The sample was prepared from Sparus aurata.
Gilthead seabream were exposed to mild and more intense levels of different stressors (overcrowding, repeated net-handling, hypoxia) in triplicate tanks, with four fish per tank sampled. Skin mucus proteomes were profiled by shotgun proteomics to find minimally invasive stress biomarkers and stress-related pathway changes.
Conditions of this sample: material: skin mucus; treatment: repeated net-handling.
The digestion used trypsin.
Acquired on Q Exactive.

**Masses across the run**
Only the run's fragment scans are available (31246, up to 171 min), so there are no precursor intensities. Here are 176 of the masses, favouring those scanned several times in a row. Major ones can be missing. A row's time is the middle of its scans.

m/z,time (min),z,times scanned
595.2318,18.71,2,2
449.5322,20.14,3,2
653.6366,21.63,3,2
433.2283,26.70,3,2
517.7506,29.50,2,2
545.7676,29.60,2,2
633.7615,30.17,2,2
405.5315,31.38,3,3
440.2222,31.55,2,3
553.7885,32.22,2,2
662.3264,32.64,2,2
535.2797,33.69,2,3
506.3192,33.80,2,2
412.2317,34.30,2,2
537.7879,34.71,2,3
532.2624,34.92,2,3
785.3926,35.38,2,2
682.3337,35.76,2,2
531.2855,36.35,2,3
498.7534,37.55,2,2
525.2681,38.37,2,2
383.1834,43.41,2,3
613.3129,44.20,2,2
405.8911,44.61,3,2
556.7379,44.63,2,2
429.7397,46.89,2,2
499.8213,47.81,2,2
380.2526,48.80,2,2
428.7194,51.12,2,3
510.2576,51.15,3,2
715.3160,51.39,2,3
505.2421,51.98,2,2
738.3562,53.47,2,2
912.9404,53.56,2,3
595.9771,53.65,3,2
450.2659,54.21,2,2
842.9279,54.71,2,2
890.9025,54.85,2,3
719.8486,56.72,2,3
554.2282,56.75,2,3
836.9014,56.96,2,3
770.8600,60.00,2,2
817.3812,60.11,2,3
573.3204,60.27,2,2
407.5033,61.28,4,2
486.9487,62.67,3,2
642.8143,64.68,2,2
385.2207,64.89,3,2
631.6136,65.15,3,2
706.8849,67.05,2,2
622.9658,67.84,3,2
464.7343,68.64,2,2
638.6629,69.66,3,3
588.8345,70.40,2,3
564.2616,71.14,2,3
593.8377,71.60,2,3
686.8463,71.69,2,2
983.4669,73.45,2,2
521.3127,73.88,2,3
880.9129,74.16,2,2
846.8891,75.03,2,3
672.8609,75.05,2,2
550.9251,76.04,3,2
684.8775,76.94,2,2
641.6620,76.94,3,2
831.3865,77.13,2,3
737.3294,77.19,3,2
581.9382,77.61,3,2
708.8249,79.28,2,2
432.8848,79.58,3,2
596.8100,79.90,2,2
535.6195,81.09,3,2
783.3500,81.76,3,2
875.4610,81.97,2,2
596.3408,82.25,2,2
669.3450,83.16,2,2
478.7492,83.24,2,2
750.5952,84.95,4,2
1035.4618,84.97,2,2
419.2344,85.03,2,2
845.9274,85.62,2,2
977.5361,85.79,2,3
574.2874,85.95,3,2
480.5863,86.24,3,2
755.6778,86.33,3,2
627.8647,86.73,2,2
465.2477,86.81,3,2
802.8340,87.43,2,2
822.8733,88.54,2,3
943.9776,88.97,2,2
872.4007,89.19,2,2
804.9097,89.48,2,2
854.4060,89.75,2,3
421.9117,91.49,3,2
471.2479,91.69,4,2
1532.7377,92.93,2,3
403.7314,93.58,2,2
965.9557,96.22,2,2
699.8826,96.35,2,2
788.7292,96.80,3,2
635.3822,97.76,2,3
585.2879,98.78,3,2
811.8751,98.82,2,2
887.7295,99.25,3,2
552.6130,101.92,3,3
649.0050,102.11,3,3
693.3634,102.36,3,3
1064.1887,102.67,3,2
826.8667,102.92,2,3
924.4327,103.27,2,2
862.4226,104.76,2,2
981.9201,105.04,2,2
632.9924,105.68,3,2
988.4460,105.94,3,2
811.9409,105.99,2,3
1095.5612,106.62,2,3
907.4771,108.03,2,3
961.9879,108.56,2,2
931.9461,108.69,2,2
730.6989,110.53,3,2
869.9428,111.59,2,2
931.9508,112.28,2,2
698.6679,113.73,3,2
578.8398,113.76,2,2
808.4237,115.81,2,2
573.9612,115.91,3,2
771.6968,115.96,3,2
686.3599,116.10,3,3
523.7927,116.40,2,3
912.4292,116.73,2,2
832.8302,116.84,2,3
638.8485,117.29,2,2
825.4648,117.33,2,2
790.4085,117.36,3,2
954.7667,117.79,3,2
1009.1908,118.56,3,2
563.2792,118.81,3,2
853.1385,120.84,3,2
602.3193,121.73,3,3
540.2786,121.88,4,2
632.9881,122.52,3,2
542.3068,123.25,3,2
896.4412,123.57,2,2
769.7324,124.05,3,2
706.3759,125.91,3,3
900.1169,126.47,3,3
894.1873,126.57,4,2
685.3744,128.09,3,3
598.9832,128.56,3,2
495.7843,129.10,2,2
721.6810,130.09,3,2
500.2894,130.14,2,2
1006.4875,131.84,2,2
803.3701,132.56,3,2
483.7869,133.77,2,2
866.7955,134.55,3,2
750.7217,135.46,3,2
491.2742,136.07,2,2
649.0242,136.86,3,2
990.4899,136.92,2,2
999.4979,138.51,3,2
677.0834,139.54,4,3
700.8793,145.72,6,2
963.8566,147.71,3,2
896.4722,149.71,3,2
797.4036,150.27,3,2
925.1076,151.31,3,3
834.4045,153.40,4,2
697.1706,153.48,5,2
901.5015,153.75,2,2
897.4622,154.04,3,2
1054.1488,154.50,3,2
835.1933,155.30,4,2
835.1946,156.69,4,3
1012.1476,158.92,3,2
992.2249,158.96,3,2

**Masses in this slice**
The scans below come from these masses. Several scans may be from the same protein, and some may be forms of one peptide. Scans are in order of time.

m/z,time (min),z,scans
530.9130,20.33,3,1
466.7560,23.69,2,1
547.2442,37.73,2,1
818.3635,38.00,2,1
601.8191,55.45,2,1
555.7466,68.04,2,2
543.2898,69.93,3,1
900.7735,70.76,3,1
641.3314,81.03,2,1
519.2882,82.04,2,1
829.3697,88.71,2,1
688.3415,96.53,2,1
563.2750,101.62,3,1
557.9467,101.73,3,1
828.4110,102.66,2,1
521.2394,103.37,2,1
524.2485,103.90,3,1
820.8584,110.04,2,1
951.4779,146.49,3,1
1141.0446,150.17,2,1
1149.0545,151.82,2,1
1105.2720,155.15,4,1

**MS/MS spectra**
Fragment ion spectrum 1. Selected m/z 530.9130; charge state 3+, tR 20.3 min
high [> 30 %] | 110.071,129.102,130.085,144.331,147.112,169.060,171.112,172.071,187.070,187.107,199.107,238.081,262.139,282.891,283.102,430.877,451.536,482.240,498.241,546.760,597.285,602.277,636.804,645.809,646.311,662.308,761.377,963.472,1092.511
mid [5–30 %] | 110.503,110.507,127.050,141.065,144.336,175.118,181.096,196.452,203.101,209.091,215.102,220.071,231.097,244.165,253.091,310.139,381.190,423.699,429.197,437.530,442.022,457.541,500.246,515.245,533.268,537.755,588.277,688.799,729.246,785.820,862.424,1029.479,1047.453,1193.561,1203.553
Putative peptide: EGNPTETTVERDDK [99%]
Fragment assignments: y1+ at 147.112 | y2+ at 262.139 | y4+ at 533.268 | y5+ at 662.308 | y6+ at 761.377 | y6++ at 381.190 | y7+ at 862.424 | y8+ at 963.472 | y8++ at 482.240 | y9+ at 1092.511 | y9++ at 546.760 | y10+ at 1193.561 | y10++ at 597.285 | y11++ at 645.809 | y11+++ at 430.877 | b2+ at 187.070 | y1-H2O+ at 129.102 | y1-NH3+ at 130.085 | y9-H2O++ at 537.755 | y10-H2O++ at 588.277 | y11-H2O++ at 636.804 | b2-H2O+ at 169.060 | b3-H2O+ at 283.102 | PT-CO internal at 171.112 | GN internal at 172.071 | PT-H2O internal at 181.096 | PT internal at 199.107 | TT internal at 203.101 | TE internal at 231.097 | PTET internal at 429.197 | VERD internal at 500.246 | y11++ 13C at 646.311

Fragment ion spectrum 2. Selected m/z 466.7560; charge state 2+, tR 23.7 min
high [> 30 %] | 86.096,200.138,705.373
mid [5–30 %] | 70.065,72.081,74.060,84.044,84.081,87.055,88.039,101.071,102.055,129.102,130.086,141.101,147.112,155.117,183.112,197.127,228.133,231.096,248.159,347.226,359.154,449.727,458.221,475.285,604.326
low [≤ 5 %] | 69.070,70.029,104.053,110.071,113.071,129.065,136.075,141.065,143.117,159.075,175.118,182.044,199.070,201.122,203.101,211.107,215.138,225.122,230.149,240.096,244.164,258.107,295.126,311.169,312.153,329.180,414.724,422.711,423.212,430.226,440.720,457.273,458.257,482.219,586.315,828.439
Putative peptide: NITEQVTK [99%]
Fragment assignments: y1+ at 147.112 | y2+ at 248.159 | y3+ at 347.226 | y4+ at 475.285 | y5+ at 604.326 | y6+ at 705.373 | b2+ at 228.133 | b3+ at 329.180 | b4+ at 458.221 | y1-H2O+ at 129.102 | y1-NH3+ at 130.086 | y2-H2O+ at 230.149 | y4-H2O+ at 457.273 | y4-NH3+ at 458.257 | y5-H2O+ at 586.315 | b2-NH3+ at 211.107 | b3-H2O+ at 311.169 | b3-NH3+ at 312.153 | a1+ at 87.055 | a2+ at 200.138 | a4+ at 430.226 | VT-H2O internal at 183.112 | IT-H2O internal at 197.127 | VT internal at 201.122 | TE-CO internal at 203.101 | IT internal at 215.138 | TE internal at 231.096 | EQ-H2O internal at 240.096 | EQ internal at 258.107 | TEQ internal at 359.154 | V immonium at 72.081 | T immonium at 74.060 | E-H2O immonium at 84.044 | K-NH3 immonium at 84.081 | L/I immonium at 86.096 | Q immonium at 101.071 | E immonium at 102.055

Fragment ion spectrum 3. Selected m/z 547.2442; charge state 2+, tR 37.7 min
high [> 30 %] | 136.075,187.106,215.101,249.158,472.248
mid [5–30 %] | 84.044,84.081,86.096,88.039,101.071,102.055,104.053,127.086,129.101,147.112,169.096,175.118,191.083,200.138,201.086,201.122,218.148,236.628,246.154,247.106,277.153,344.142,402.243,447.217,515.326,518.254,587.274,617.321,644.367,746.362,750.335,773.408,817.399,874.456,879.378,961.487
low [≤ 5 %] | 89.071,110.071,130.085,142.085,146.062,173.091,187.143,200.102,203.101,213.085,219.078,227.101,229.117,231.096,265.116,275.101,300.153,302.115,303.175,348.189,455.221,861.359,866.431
Putative peptide: DVEYDPEAR [99%]
Fragment assignments: y1+ at 175.118 | y2+ at 246.154 | y4+ at 472.248 | y4++ at 236.628 | y5+ at 587.274 | y6+ at 750.335 | y7+ at 879.378 | b2+ at 215.101 | b3+ at 344.142 | y4-NH3+ at 455.221 | a1+ at 88.039 | a2+ at 187.106 | EA-CO internal at 173.091 | EA internal at 201.086 | VE-CO internal at 201.122 | DP internal at 213.085 | PE internal at 227.101 | VE internal at 229.117 | E-H2O immonium at 84.044 | E immonium at 102.055 | Y immonium at 136.075
Probably mixed in: MSTEEIVQR (2+), giving b2+ at 219.078 | y2+ at 303.175 | y3+ at 402.243 | y4+ at 515.326 | y5+ at 644.367 | y6+ at 773.408 | y7+ at 874.456 | y8+ at 961.487

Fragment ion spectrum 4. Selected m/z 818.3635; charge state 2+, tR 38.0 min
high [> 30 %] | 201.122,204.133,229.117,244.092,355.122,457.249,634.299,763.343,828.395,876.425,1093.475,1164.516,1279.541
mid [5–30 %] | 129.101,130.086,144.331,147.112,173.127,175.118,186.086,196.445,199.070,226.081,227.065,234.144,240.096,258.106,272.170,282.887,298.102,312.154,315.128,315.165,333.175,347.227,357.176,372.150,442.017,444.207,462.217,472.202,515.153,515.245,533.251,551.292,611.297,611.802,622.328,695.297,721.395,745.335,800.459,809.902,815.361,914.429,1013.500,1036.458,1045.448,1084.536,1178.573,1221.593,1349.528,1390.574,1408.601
Putative peptide: VEQDAGC[+57.0215]LETAEEGK [99%]
Fragment assignments: y1+ at 147.112 | y2+ at 204.133 | y3+ at 333.175 | y4+ at 462.217 | y5+ at 533.251 | y6+ at 634.299 | y7+ at 763.343 | y8+ at 876.425 | y9+ at 1036.458 | y10+ at 1093.475 | y11+ at 1164.516 | y12+ at 1279.541 | b2+ at 229.117 | b3+ at 357.176 | b4+ at 472.202 | y1-H2O+ at 129.101 | y1-NH3+ at 130.086 | y3-H2O+ at 315.165 | y4-H2O+ at 444.207 | y5-H2O+ at 515.245 | y7-H2O+ at 745.335 | y13-NH3+ at 1390.574 | y13-H2O++ at 695.297 | a2+ at 201.122 | EQ-H2O internal at 240.096 | QD internal at 244.092 | EQ internal at 258.106 | QDA internal at 315.128 | QDAG internal at 372.150

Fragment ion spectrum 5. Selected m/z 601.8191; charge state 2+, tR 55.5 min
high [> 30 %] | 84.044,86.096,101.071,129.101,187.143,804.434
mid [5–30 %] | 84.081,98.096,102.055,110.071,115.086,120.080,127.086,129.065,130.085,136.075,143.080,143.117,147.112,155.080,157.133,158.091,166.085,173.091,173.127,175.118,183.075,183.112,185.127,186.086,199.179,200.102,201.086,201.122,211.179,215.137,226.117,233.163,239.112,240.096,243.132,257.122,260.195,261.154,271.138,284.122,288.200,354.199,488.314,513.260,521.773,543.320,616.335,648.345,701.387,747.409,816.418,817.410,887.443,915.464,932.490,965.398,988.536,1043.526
Putative peptide: AAQQGVC[+57.0215]SILR [99%]
Fragment assignments: y1+ at 175.118 | y2+ at 288.200 | y4+ at 488.314 | y5+ at 648.345 | y6+ at 747.409 | y7+ at 804.434 | y8+ at 932.490 | b2+ at 143.080 | b3+ at 271.138 | y1-NH3+ at 158.091 | y8-NH3+ at 915.464 | y9-NH3+ at 1043.526 | y9-H2O++ at 521.773 | a2+ at 115.086 | Q-NH3 immonium at 84.044 | L/I immonium at 86.096 | Q immonium at 101.071

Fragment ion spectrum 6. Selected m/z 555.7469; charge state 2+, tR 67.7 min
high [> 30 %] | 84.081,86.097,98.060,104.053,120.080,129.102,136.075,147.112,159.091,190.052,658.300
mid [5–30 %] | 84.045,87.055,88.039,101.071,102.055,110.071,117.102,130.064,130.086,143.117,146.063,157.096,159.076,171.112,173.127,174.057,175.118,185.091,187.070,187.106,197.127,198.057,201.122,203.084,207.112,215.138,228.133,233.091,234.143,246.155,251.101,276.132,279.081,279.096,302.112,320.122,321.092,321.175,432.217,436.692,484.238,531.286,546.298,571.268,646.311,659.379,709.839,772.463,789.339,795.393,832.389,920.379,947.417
Putative peptide: YDWDVGEAR [99%]
Fragment assignments: y1+ at 175.118 | y2+ at 246.155 | y4+ at 432.217 | y5+ at 531.286 | y6+ at 646.311 | y7+ at 832.389 | y8+ at 947.417 | b2+ at 279.096 | a2+ at 251.101 | E-H2O immonium at 84.045 | D immonium at 88.039 | E immonium at 102.055 | Y immonium at 136.075 | W immonium at 159.091

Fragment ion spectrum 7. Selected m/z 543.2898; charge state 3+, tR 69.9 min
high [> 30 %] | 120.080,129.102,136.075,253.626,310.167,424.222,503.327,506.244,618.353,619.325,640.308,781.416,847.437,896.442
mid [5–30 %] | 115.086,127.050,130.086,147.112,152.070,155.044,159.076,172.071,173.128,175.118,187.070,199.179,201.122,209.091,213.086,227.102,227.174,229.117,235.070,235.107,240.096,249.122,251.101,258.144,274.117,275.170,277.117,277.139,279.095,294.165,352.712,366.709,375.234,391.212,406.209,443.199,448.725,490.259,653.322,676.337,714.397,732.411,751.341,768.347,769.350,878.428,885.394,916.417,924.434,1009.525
Putative peptide: HRPDLIDYDSLRK [99%]
Fragment assignments: y1+ at 147.112 | y4+ at 503.327 | y5+ at 618.353 | y6+ at 781.416 | y6++ at 391.212 | y7+ at 896.442 | y7++ at 448.725 | y8+ at 1009.525 | b2+ at 294.165 | b4+ at 506.244 | b4++ at 253.626 | b5+ at 619.325 | b5++ at 310.167 | b6+ at 732.411 | b6++ at 366.709 | b7+ at 847.437 | b7++ at 424.222 | y1-H2O+ at 129.102 | y1-NH3+ at 130.086 | y7-H2O+ at 878.428 | b2-NH3+ at 277.139 | b6-H2O+ at 714.397 | SL-CO internal at 173.128 | LI-CO internal at 199.179 | SL internal at 201.122 | PD internal at 213.086 | LI internal at 227.174 | DL internal at 229.117 | DY-CO internal at 251.101 | DY internal at 279.095 | Y immonium at 136.075
Probably mixed in: GNFESFMQK (2+), giving b2+ at 172.071 | y2+ at 275.170 | y3+ at 406.209 | y5+ at 640.308 | y6+ at 769.350 | y7+ at 916.417

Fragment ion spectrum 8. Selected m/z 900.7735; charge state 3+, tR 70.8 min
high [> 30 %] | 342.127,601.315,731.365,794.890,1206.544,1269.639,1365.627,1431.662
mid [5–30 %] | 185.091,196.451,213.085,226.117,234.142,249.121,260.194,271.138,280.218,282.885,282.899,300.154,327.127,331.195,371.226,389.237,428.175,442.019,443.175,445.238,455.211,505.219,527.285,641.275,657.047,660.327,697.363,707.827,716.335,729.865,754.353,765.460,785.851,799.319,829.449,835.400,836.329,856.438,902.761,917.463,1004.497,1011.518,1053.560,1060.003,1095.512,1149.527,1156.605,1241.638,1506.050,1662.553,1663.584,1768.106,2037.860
Putative peptide: DRLGPLLSSNSEPSQDSSVASQNPSK [90%]
Fragment assignments: y2+ at 234.142 | y3+ at 331.195 | y4+ at 445.238 | y6+ at 660.327 | y7+ at 731.365 | y9+ at 917.463 | y10+ at 1004.497 | y14+ at 1431.662 | y14++ at 716.335 | b7+ at 765.460 | b10+ at 1053.560 | b10++ at 527.285 | b12+ at 1269.639 | y14-NH3++ at 707.827 | a12+ at 1241.638 | NSEP internal at 428.175

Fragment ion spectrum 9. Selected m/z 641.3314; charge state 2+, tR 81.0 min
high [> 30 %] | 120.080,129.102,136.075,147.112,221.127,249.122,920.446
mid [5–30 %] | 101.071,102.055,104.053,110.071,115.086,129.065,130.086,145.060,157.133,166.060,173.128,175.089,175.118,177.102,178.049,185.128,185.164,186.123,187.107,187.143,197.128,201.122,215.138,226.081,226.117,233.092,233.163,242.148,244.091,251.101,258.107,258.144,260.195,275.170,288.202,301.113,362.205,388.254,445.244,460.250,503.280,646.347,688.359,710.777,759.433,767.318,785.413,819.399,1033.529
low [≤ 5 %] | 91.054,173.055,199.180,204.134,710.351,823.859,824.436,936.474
Putative peptide: TFITMGQDLQK [99%]
Fragment assignments: y1+ at 147.112 | y2+ at 275.170 | y3+ at 388.254 | y4+ at 503.280 | y6+ at 688.359 | y7+ at 819.399 | y8+ at 920.446 | y9+ at 1033.529 | b2+ at 249.122 | b3+ at 362.205 | y1-H2O+ at 129.102 | y1-NH3+ at 130.086 | y2-NH3+ at 258.144 | b4-H2O+ at 445.244 | a2+ at 221.127 | IT-CO internal at 187.143 | IT-H2O internal at 197.128 | IT internal at 215.138 | TM internal at 233.092 | LQ internal at 242.148 | QD internal at 244.091 | GQD internal at 301.113 | Q immonium at 101.071 | M immonium at 104.053 | F immonium at 120.080

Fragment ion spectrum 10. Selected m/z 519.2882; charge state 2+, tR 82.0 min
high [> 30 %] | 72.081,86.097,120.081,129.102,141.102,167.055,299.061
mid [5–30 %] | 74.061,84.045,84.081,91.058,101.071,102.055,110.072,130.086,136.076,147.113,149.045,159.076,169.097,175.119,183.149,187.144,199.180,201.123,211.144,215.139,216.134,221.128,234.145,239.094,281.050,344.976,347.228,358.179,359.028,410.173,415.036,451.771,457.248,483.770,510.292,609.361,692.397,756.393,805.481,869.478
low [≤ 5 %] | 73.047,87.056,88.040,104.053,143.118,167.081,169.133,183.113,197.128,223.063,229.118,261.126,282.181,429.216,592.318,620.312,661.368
Putative peptide: APLM[+15.9949]VYISK [99%]
Fragment assignments: y1+ at 147.113 | y2+ at 234.145 | y3+ at 347.228 | y4+ at 510.292 | y5+ at 609.361 | y6+ at 756.393 | y7+ at 869.478 | y8++ at 483.770 | b2+ at 169.097 | b3+ at 282.181 | b4+ at 429.216 | y1-H2O+ at 129.102 | y1-NH3+ at 130.086 | y2-H2O+ at 216.134 | y6-CH4SO+ at 692.397 | y7-CH4SO+ at 805.481 | y8-CH4SO++ at 451.771 | a2+ at 141.102 | PLM[+15.9949] internal at 358.179 | M[+15.9949]VY internal at 410.173 | PLM[+15.9949]V internal at 457.248 | PLM[+15.9949]VY internal at 620.312 | V immonium at 72.081 | K-NH3 immonium at 84.081 | L/I immonium at 86.097 | M immonium at 104.053 | Y immonium at 136.076

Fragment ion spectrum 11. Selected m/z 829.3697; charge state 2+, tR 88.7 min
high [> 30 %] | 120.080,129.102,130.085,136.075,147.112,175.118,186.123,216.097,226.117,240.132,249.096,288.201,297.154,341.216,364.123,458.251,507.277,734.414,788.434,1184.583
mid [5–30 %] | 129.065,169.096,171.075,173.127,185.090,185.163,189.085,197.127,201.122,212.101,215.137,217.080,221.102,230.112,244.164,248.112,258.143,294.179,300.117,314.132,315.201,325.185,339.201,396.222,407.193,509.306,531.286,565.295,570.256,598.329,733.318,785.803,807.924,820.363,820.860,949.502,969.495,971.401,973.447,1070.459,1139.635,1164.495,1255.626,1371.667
Putative peptide: QHDLTQMAYYMEK [90%]
Fragment assignments: y1+ at 147.112 | y3+ at 407.193 | y4+ at 570.256 | y5+ at 733.318 | y9+ at 1164.495 | y1-H2O+ at 129.102 | y1-NH3+ at 130.085 | y2-H2O+ at 258.143 | b2-H2O+ at 248.112 | b2-NH3+ at 249.096 | b3-NH3+ at 364.123 | b9-H2O+ at 1070.459 | p-H2O++ at 820.363 | p-NH3++ at 820.860 | Y immonium at 136.075

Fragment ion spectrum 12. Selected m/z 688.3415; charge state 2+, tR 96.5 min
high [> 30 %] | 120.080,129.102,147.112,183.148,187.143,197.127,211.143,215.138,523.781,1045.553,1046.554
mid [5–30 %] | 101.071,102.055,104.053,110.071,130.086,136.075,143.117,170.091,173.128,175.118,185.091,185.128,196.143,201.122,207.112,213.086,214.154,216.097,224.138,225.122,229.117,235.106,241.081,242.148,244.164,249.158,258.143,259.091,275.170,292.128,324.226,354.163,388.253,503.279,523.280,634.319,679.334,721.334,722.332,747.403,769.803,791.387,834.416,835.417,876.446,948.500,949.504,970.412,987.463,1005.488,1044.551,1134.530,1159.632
Putative peptide: QLEEELMDLQK [99%]
Fragment assignments: y1+ at 147.112 | y2+ at 275.170 | y3+ at 388.253 | y4+ at 503.279 | y5+ at 634.319 | y6+ at 747.403 | y7+ at 876.446 | y8+ at 1005.488 | y9+ at 1134.530 | b2+ at 242.148 | y1-H2O+ at 129.102 | y1-NH3+ at 130.086 | y2-NH3+ at 258.143 | b2-H2O+ at 224.138 | b2-NH3+ at 225.122 | b3-NH3+ at 354.163 | b8-H2O+ at 970.412 | a1+ at 101.071 | a2+ at 214.154 | p-H2O++ at 679.334 | E immonium at 102.055 | M immonium at 104.053

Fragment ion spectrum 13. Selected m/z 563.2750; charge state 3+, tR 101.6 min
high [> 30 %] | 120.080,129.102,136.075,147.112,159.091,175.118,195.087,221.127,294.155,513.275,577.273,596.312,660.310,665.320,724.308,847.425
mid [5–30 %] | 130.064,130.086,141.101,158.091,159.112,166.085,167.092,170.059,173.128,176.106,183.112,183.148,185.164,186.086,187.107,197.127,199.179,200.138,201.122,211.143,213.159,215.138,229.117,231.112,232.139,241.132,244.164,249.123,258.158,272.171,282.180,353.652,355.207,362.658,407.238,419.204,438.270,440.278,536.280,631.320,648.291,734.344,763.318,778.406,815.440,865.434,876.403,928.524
Putative peptide: GHVIEEISVM[+15.9949]GTPM[+15.9949]R [99%]
Fragment assignments: y1+ at 175.118 | y3+ at 419.204 | y5+ at 577.273 | y6+ at 724.308 | y6++ at 362.658 | b2+ at 195.087 | b3+ at 294.155 | b4+ at 407.238 | b5+ at 536.280 | b6+ at 665.320 | b7+ at 778.406 | b8+ at 865.434 | y1-NH3+ at 158.091 | y3-CH4SO+ at 355.207 | y5-CH4SO+ at 513.275 | y6-CH4SO+ at 660.310 | y6-H2O++ at 353.652 | b8-H2O+ at 847.425 | a2+ at 167.092

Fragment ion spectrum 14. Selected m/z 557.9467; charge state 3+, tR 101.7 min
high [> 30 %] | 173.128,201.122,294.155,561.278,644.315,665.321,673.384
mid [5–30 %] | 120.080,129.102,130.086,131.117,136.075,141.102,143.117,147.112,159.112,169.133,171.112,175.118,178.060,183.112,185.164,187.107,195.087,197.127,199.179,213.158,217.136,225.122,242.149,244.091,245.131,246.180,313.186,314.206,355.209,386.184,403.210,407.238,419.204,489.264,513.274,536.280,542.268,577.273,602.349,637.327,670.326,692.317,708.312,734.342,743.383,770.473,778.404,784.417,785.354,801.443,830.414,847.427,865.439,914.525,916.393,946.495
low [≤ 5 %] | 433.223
Relative to scan 13, the neutral mass is about 15.98 Da lighter. The peaks in common include that scan's b2+, b3+, b4+, b5+, b6+, b7+, b8+ and y1+. Shifted by that mass: scan 13's y3+ to 403.210, y5+ to 561.278, y6+ to 708.312.
Putative peptide: GHVIEEISVM[+15.9949]GTPMR [95%] / GHVIEEISVMGTPM[+15.9949]R [5%]
The fragments leave the site open.
Fragment assignments (top candidate): y1+ at 175.118 | y3+ at 403.210 | y5+ at 561.278 | y6+ at 708.312 | b2+ at 195.087 | b3+ at 294.155 | b4+ at 407.238 | b5+ at 536.280 | b6+ at 665.321 | b7+ at 778.404 | b8+ at 865.439 | b8++ at 433.223 | y3-NH3+ at 386.184 | y6-CH4SO+ at 644.315 | y7-CH4SO+ at 743.383 | y8-CH4SO+ at 830.414 | b8-H2O+ at 847.427 | b9-H2O+ at 946.495 | a6+ at 637.327
Probably mixed in: SLMDQYFGR (2+), giving b2+ at 201.122 | y4+ at 542.268 | y5+ at 670.326 | y6+ at 785.354 | y7+ at 916.393

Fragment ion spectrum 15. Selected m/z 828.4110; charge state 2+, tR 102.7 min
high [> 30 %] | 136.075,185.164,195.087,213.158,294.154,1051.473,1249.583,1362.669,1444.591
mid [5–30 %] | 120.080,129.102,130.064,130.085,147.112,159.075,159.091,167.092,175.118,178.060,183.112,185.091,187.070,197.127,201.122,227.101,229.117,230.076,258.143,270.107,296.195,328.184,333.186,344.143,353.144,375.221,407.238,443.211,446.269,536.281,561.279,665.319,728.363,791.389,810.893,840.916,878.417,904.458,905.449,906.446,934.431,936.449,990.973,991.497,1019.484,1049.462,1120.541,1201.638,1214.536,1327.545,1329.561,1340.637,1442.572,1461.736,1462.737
Compared with scan 14, the neutral mass is about 16.01 Da lighter. Shared peaks include that scan's b2+, b3+, b4+, b5+, b6+, y1+ and y5+.
Putative peptide: GHVIEEISVMGTPMR [90%]
Fragment assignments: y1+ at 175.118 | y5+ at 561.279 | y7+ at 791.389 | y8+ at 878.417 | y9+ at 991.497 | y10+ at 1120.541 | y11+ at 1249.583 | y12+ at 1362.669 | y13+ at 1461.736 | b2+ at 195.087 | b3+ at 294.154 | b4+ at 407.238 | b5+ at 536.281 | b6+ at 665.319 | a2+ at 167.092 | y13+ 13C at 1462.737

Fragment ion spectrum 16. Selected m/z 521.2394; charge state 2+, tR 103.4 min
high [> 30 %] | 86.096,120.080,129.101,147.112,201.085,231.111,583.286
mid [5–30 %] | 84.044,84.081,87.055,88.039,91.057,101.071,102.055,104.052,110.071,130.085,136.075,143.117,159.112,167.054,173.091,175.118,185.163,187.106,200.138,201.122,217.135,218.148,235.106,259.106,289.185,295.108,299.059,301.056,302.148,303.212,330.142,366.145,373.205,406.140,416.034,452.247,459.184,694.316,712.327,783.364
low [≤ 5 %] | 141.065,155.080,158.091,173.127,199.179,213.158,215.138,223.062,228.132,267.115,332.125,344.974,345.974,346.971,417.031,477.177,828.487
Putative peptide: [-17.0265]-QFAEMYAAK [99%]
Fragment assignments: y1+ at 147.112 | y2+ at 218.148 | y3+ at 289.185 | y4+ at 452.247 | y5+ at 583.286 | y6+ at 712.327 | y7+ at 783.364 | b2+ at 259.106 | b3+ at 330.142 | b4+ at 459.184 | y1-H2O+ at 129.101 | y1-NH3+ at 130.085 | y2-H2O+ at 200.138 | y2-NH3+ at 201.122 | y6-H2O+ at 694.316 | a1+ at 84.044 | a2+ at 231.111 | a3+ at 302.148 | AE-CO internal at 173.091 | AE internal at 201.085 | YA internal at 235.106 | MY-CO internal at 267.115 | MY internal at 295.108 | AEM internal at 332.125 | MYA internal at 366.145 | K-NH3 immonium at 84.081 | Q immonium at 101.071 | E immonium at 102.055 | M immonium at 104.052 | F immonium at 120.080 | Y immonium at 136.075

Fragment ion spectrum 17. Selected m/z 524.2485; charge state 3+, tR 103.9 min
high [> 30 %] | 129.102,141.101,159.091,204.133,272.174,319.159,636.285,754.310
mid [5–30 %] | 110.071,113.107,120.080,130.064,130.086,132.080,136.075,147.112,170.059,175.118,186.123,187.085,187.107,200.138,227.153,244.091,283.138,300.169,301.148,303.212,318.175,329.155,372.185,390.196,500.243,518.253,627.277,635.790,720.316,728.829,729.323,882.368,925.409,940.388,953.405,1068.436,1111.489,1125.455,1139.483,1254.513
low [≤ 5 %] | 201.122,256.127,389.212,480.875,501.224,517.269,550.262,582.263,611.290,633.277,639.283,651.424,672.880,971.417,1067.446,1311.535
Putative peptide: LWGDRYFDQAN[+0.9840]GK [95%]
Fragment assignments: y1+ at 147.112 | y2+ at 204.133 | y3+ at 319.159 | y4+ at 390.196 | y5+ at 518.253 | y6+ at 633.277 | y9++ at 550.262 | y11++ at 636.285 | y12++ at 729.323 | b2+ at 300.169 | y1-H2O+ at 129.102 | y1-NH3+ at 130.086 | y2-H2O+ at 186.123 | y2-NH3+ at 187.107 | y3-H2O+ at 301.148 | y4-H2O+ at 372.185 | y4-NH3++ at 187.085 | y5-NH3+ at 501.224 | y11-H2O++ at 627.277 | y12-H2O++ at 720.316 | b5-NH3+ at 611.290 | b9-H2O++ at 582.263 | a2+ at 272.174 | DQ internal at 244.091 | GDR internal at 329.155 | F immonium at 120.080 | Y immonium at 136.075 | W immonium at 159.091

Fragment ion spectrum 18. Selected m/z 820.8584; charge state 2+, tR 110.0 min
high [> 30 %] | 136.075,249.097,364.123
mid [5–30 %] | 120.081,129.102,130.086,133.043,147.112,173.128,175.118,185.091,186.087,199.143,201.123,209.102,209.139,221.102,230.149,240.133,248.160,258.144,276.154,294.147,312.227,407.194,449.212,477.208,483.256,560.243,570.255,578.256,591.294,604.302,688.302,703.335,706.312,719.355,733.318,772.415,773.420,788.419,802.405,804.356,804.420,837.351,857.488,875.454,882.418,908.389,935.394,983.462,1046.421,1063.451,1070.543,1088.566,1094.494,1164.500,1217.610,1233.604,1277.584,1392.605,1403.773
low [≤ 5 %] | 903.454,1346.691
Relative to scan 11, the neutral mass is about 17.02 Da lighter. Shared peaks include scan 11's y1+, y3+, y4+, y5+ and y9+.
Putative peptide: [-17.0265]-QHDLTQMAYYMEK [99%]
Fragment assignments: y1+ at 147.112 | y2+ at 276.154 | y3+ at 407.194 | y4+ at 570.255 | y5+ at 733.318 | y6+ at 804.356 | y7+ at 935.394 | y8+ at 1063.451 | y9+ at 1164.500 | y10+ at 1277.584 | y11+ at 1392.605 | b2+ at 249.097 | b3+ at 364.123 | b4+ at 477.208 | b5+ at 578.256 | b6+ at 706.312 | b7+ at 837.351 | b8+ at 908.389 | y1-H2O+ at 129.102 | y1-NH3+ at 130.086 | y2-H2O+ at 258.144 | y8-NH3+ at 1046.421 | b5-H2O+ at 560.243 | b6-H2O+ at 688.302 | a2+ at 221.102 | a4+ at 449.212 | Y immonium at 136.075
Probably mixed in: SPGAGLYGVTSEC[+57.0215]AQTYQDDLTK (3+), giving b2+ at 185.091 | y2+ at 248.160 | b6+ at 483.256 | y5+ at 591.294 | b8+ at 703.335 | y6+ at 719.355 | b9+ at 802.405 | y7+ at 882.418 | b10+ at 903.454 | y8+ at 983.462

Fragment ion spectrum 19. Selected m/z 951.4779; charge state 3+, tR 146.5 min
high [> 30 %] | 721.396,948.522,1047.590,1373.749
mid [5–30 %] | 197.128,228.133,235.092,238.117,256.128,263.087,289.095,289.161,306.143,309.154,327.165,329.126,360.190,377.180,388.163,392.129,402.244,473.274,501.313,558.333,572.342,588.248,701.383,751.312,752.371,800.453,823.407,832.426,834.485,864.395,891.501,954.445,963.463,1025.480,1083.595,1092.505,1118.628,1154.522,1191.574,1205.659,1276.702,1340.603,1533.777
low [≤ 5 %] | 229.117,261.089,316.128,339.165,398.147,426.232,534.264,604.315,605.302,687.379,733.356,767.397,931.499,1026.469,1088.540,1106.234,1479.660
Putative peptide: MMEPVYLVEVQC[+57.0215]PASAVGGIYGVLNR [99%]
Fragment assignments: y2+ at 289.161 | y3+ at 402.244 | y4+ at 501.313 | y5+ at 558.333 | y6+ at 721.396 | y7+ at 834.485 | y8+ at 891.501 | y9+ at 948.522 | y10+ at 1047.590 | y11+ at 1118.628 | y12+ at 1205.659 | y13+ at 1276.702 | y14+ at 1373.749 | y14++ at 687.379 | y15+ at 1533.777 | y15++ at 767.397 | b2+ at 263.087 | b3+ at 392.129 | b5+ at 588.248 | b6+ at 751.312 | b7+ at 864.395 | b8+ at 963.463 | b9+ at 1092.505 | b10+ at 1191.574 | b12+ at 1479.660 | y9-NH3+ at 931.499 | a2+ at 235.092 | PV internal at 197.128 | VQ internal at 228.133 | VE internal at 229.117 | PAS-H2O internal at 238.117 | PAS internal at 256.128 | ME internal at 261.089 | QC[+57.0215] internal at 289.095 | PASA internal at 327.165 | C[+57.0215]PA internal at 329.126 | PVY internal at 360.190 | VQC[+57.0215] internal at 388.163 | PASAV internal at 426.232 | PVYL internal at 473.274 | PVYLV internal at 572.342 | PVYLVE internal at 701.383

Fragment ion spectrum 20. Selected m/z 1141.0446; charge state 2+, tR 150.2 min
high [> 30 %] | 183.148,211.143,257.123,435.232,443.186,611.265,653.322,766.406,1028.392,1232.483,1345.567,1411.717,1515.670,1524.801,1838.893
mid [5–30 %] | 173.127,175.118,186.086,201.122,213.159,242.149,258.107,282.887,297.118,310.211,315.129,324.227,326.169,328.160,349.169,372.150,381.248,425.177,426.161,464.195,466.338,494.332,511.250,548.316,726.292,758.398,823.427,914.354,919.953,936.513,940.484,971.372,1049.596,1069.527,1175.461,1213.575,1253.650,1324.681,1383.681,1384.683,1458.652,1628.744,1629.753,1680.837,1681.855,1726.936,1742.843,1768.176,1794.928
Putative peptide: AGQADPLLGLLGFGGGMDFDSDK [99%]
Fragment assignments: y3+ at 349.169 | y4+ at 464.195 | y5+ at 611.265 | y6+ at 726.292 | y8+ at 914.354 | y9+ at 971.372 | y10+ at 1028.392 | y11+ at 1175.461 | y12+ at 1232.483 | y13+ at 1345.567 | y14+ at 1458.652 | y15+ at 1515.670 | y16+ at 1628.744 | y18+ at 1838.893 | y18++ at 919.953 | b3+ at 257.123 | b4+ at 328.160 | b5+ at 443.186 | b7+ at 653.322 | b8+ at 766.406 | b9+ at 823.427 | b10+ at 936.513 | b11+ at 1049.596 | b5-H2O+ at 425.177 | b5-NH3+ at 426.161 | PL-CO internal at 183.148 | GQ internal at 186.086 | PL internal at 211.143 | QAD internal at 315.129 | PLL internal at 324.227 | DPL internal at 326.169 | GQAD internal at 372.150 | PLLG internal at 381.248 | PLLGL internal at 494.332 | y16+ 13C at 1629.753

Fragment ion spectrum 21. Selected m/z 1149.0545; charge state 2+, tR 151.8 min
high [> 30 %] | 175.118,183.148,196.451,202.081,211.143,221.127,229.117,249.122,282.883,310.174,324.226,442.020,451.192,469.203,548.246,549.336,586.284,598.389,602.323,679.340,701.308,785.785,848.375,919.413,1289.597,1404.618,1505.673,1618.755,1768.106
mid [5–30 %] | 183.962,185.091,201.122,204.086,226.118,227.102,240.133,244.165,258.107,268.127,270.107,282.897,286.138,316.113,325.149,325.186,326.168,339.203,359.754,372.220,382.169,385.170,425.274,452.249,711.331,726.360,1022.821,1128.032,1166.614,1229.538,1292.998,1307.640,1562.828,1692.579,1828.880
Putative peptide: [-17.0265]-QGVGGSPLLTDADLAAFDEFYK [99%]
Fragment assignments: y2+ at 310.174 | y4+ at 586.284 | y5+ at 701.308 | y6+ at 848.375 | y7+ at 919.413 | y11+ at 1289.597 | y12+ at 1404.618 | y13+ at 1505.673 | y14+ at 1618.755 | y16+ at 1828.880 | b3+ at 268.127 | b4+ at 325.149 | b5+ at 382.169 | b6+ at 469.203 | b8+ at 679.340 | b14+ at 1307.640 | b6-H2O+ at 451.192 | b7-H2O+ at 548.246 | a3+ at 240.133 | GGS internal at 202.081 | PLL internal at 324.226 | PLLT internal at 425.274

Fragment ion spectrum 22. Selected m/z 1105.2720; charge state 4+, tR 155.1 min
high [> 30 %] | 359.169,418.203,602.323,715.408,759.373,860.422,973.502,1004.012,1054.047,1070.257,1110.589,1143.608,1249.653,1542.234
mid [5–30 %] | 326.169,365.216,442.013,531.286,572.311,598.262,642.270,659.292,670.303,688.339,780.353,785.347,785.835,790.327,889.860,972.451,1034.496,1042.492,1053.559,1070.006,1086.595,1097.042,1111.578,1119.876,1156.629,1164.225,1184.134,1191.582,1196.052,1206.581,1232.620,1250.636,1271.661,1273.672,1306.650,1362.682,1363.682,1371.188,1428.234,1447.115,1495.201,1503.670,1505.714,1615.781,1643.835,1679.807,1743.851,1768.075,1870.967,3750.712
Putative peptide: AAPFNNWMEGAMEDLQDMFIVHN[+0.9840]IEEIQGLITAHEQFK [50%] / AAPFNNWMEGAMEDLQDMFIVHNIEEIQ[+0.9840]GLITAHEQFK [10%]
The fragments leave the site open.
Fragment assignments (top candidate): y5+ at 688.339 | y6+ at 759.373 | y7+ at 860.422 | y8+ at 973.502 | y9+ at 1086.595 | y10+ at 1143.608 | y10++ at 572.311 | y11+ at 1271.661 | y16+ at 1870.967 | y18++ at 1054.047 | y19++ at 1110.589 | y20++ at 1184.134 | y21++ at 1249.653 | y23++ at 1371.188 | y29+++ at 1119.876 | y30++ at 1743.851 | y31+++ at 1206.581 | y23-NH3++ at 1362.682 | b6-NH3+ at 598.262 | PFN internal at 359.169 | PFNNW internal at 659.292

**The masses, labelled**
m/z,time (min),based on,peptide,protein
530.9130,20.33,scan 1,EGNPTETTVERDDK,SRRT
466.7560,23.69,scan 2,NITEQVTK,Receptor expression-enhancing protein (A0A671VCX6)
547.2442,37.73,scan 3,DVEYDPEAR,EPCAM
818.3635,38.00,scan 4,VEQDAGC[+57.0215]LETAEEGK,MYH9
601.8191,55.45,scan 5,AAQQGVC[+57.0215]SILR,RRP12
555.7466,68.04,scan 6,YDWDVGEAR,EEF2
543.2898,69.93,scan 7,HRPDLIDYDSLRK,ACTN4
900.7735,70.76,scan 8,DRLGPLLSSNSEPSQDSSVASQNPSK,RBM26
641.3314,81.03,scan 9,TFITMGQDLQK,CAPRIN1
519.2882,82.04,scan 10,APLM[+15.9949]VYISK,EEF2
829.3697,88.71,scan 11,QHDLTQMAYYMEK,EPCAM
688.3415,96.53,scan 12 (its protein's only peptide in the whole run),QLEEELMDLQK,TPM4 (rests on one peptide)
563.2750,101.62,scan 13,GHVIEEISVM[+15.9949]GTPM[+15.9949]R,EEF2
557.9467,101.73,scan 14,GHVIEEISVM[+15.9949]GTPMR (site uncertain),EEF2
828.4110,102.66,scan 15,GHVIEEISVMGTPMR,EEF2
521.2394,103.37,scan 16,[-17.0265]-QFAEMYAAK,EEF2
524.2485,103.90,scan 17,LWGDRYFDQAN[+0.9840]GK,EEF2
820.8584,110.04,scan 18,[-17.0265]-QHDLTQMAYYMEK,EPCAM
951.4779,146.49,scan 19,MMEPVYLVEVQC[+57.0215]PASAVGGIYGVLNR,EEF2
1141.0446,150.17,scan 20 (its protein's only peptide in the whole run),AGQADPLLGLLGFGGGMDFDSDK,SIRT2 (rests on one peptide)
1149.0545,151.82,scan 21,[-17.0265]-QGVGGSPLLTDADLAAFDEFYK,CAPRIN1
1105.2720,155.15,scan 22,AAPFNNWMEGAMEDLQDMFIVHN[+0.9840]IEEIQGLITAHEQFK (only a guess),"ACTN4, if the peptide is right"

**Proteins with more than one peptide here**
- Scans 3, 11 and 18: 2 peptides of Epithelial cell adhesion molecule (EPCAM, A0A671V6T6). These scans cover residues 185-193 and 207-219 of its 308 residues.
- Scans 6, 10, 13, 14, 15, 16, 17 and 19: 6 peptides of Elongation factor 2 (EEF2, A0A671UK57). These scans cover residues 229-237, 262-274, 394-402, 641-649, 742-767 and 770-784 of its 860 residues.
- Scans 9 and 21: 2 peptides of Cell cycle associated protein 1b (CAPRIN1, A0A671X9Y5). These scans cover residues 99-109 and 154-175 of its 703 residues.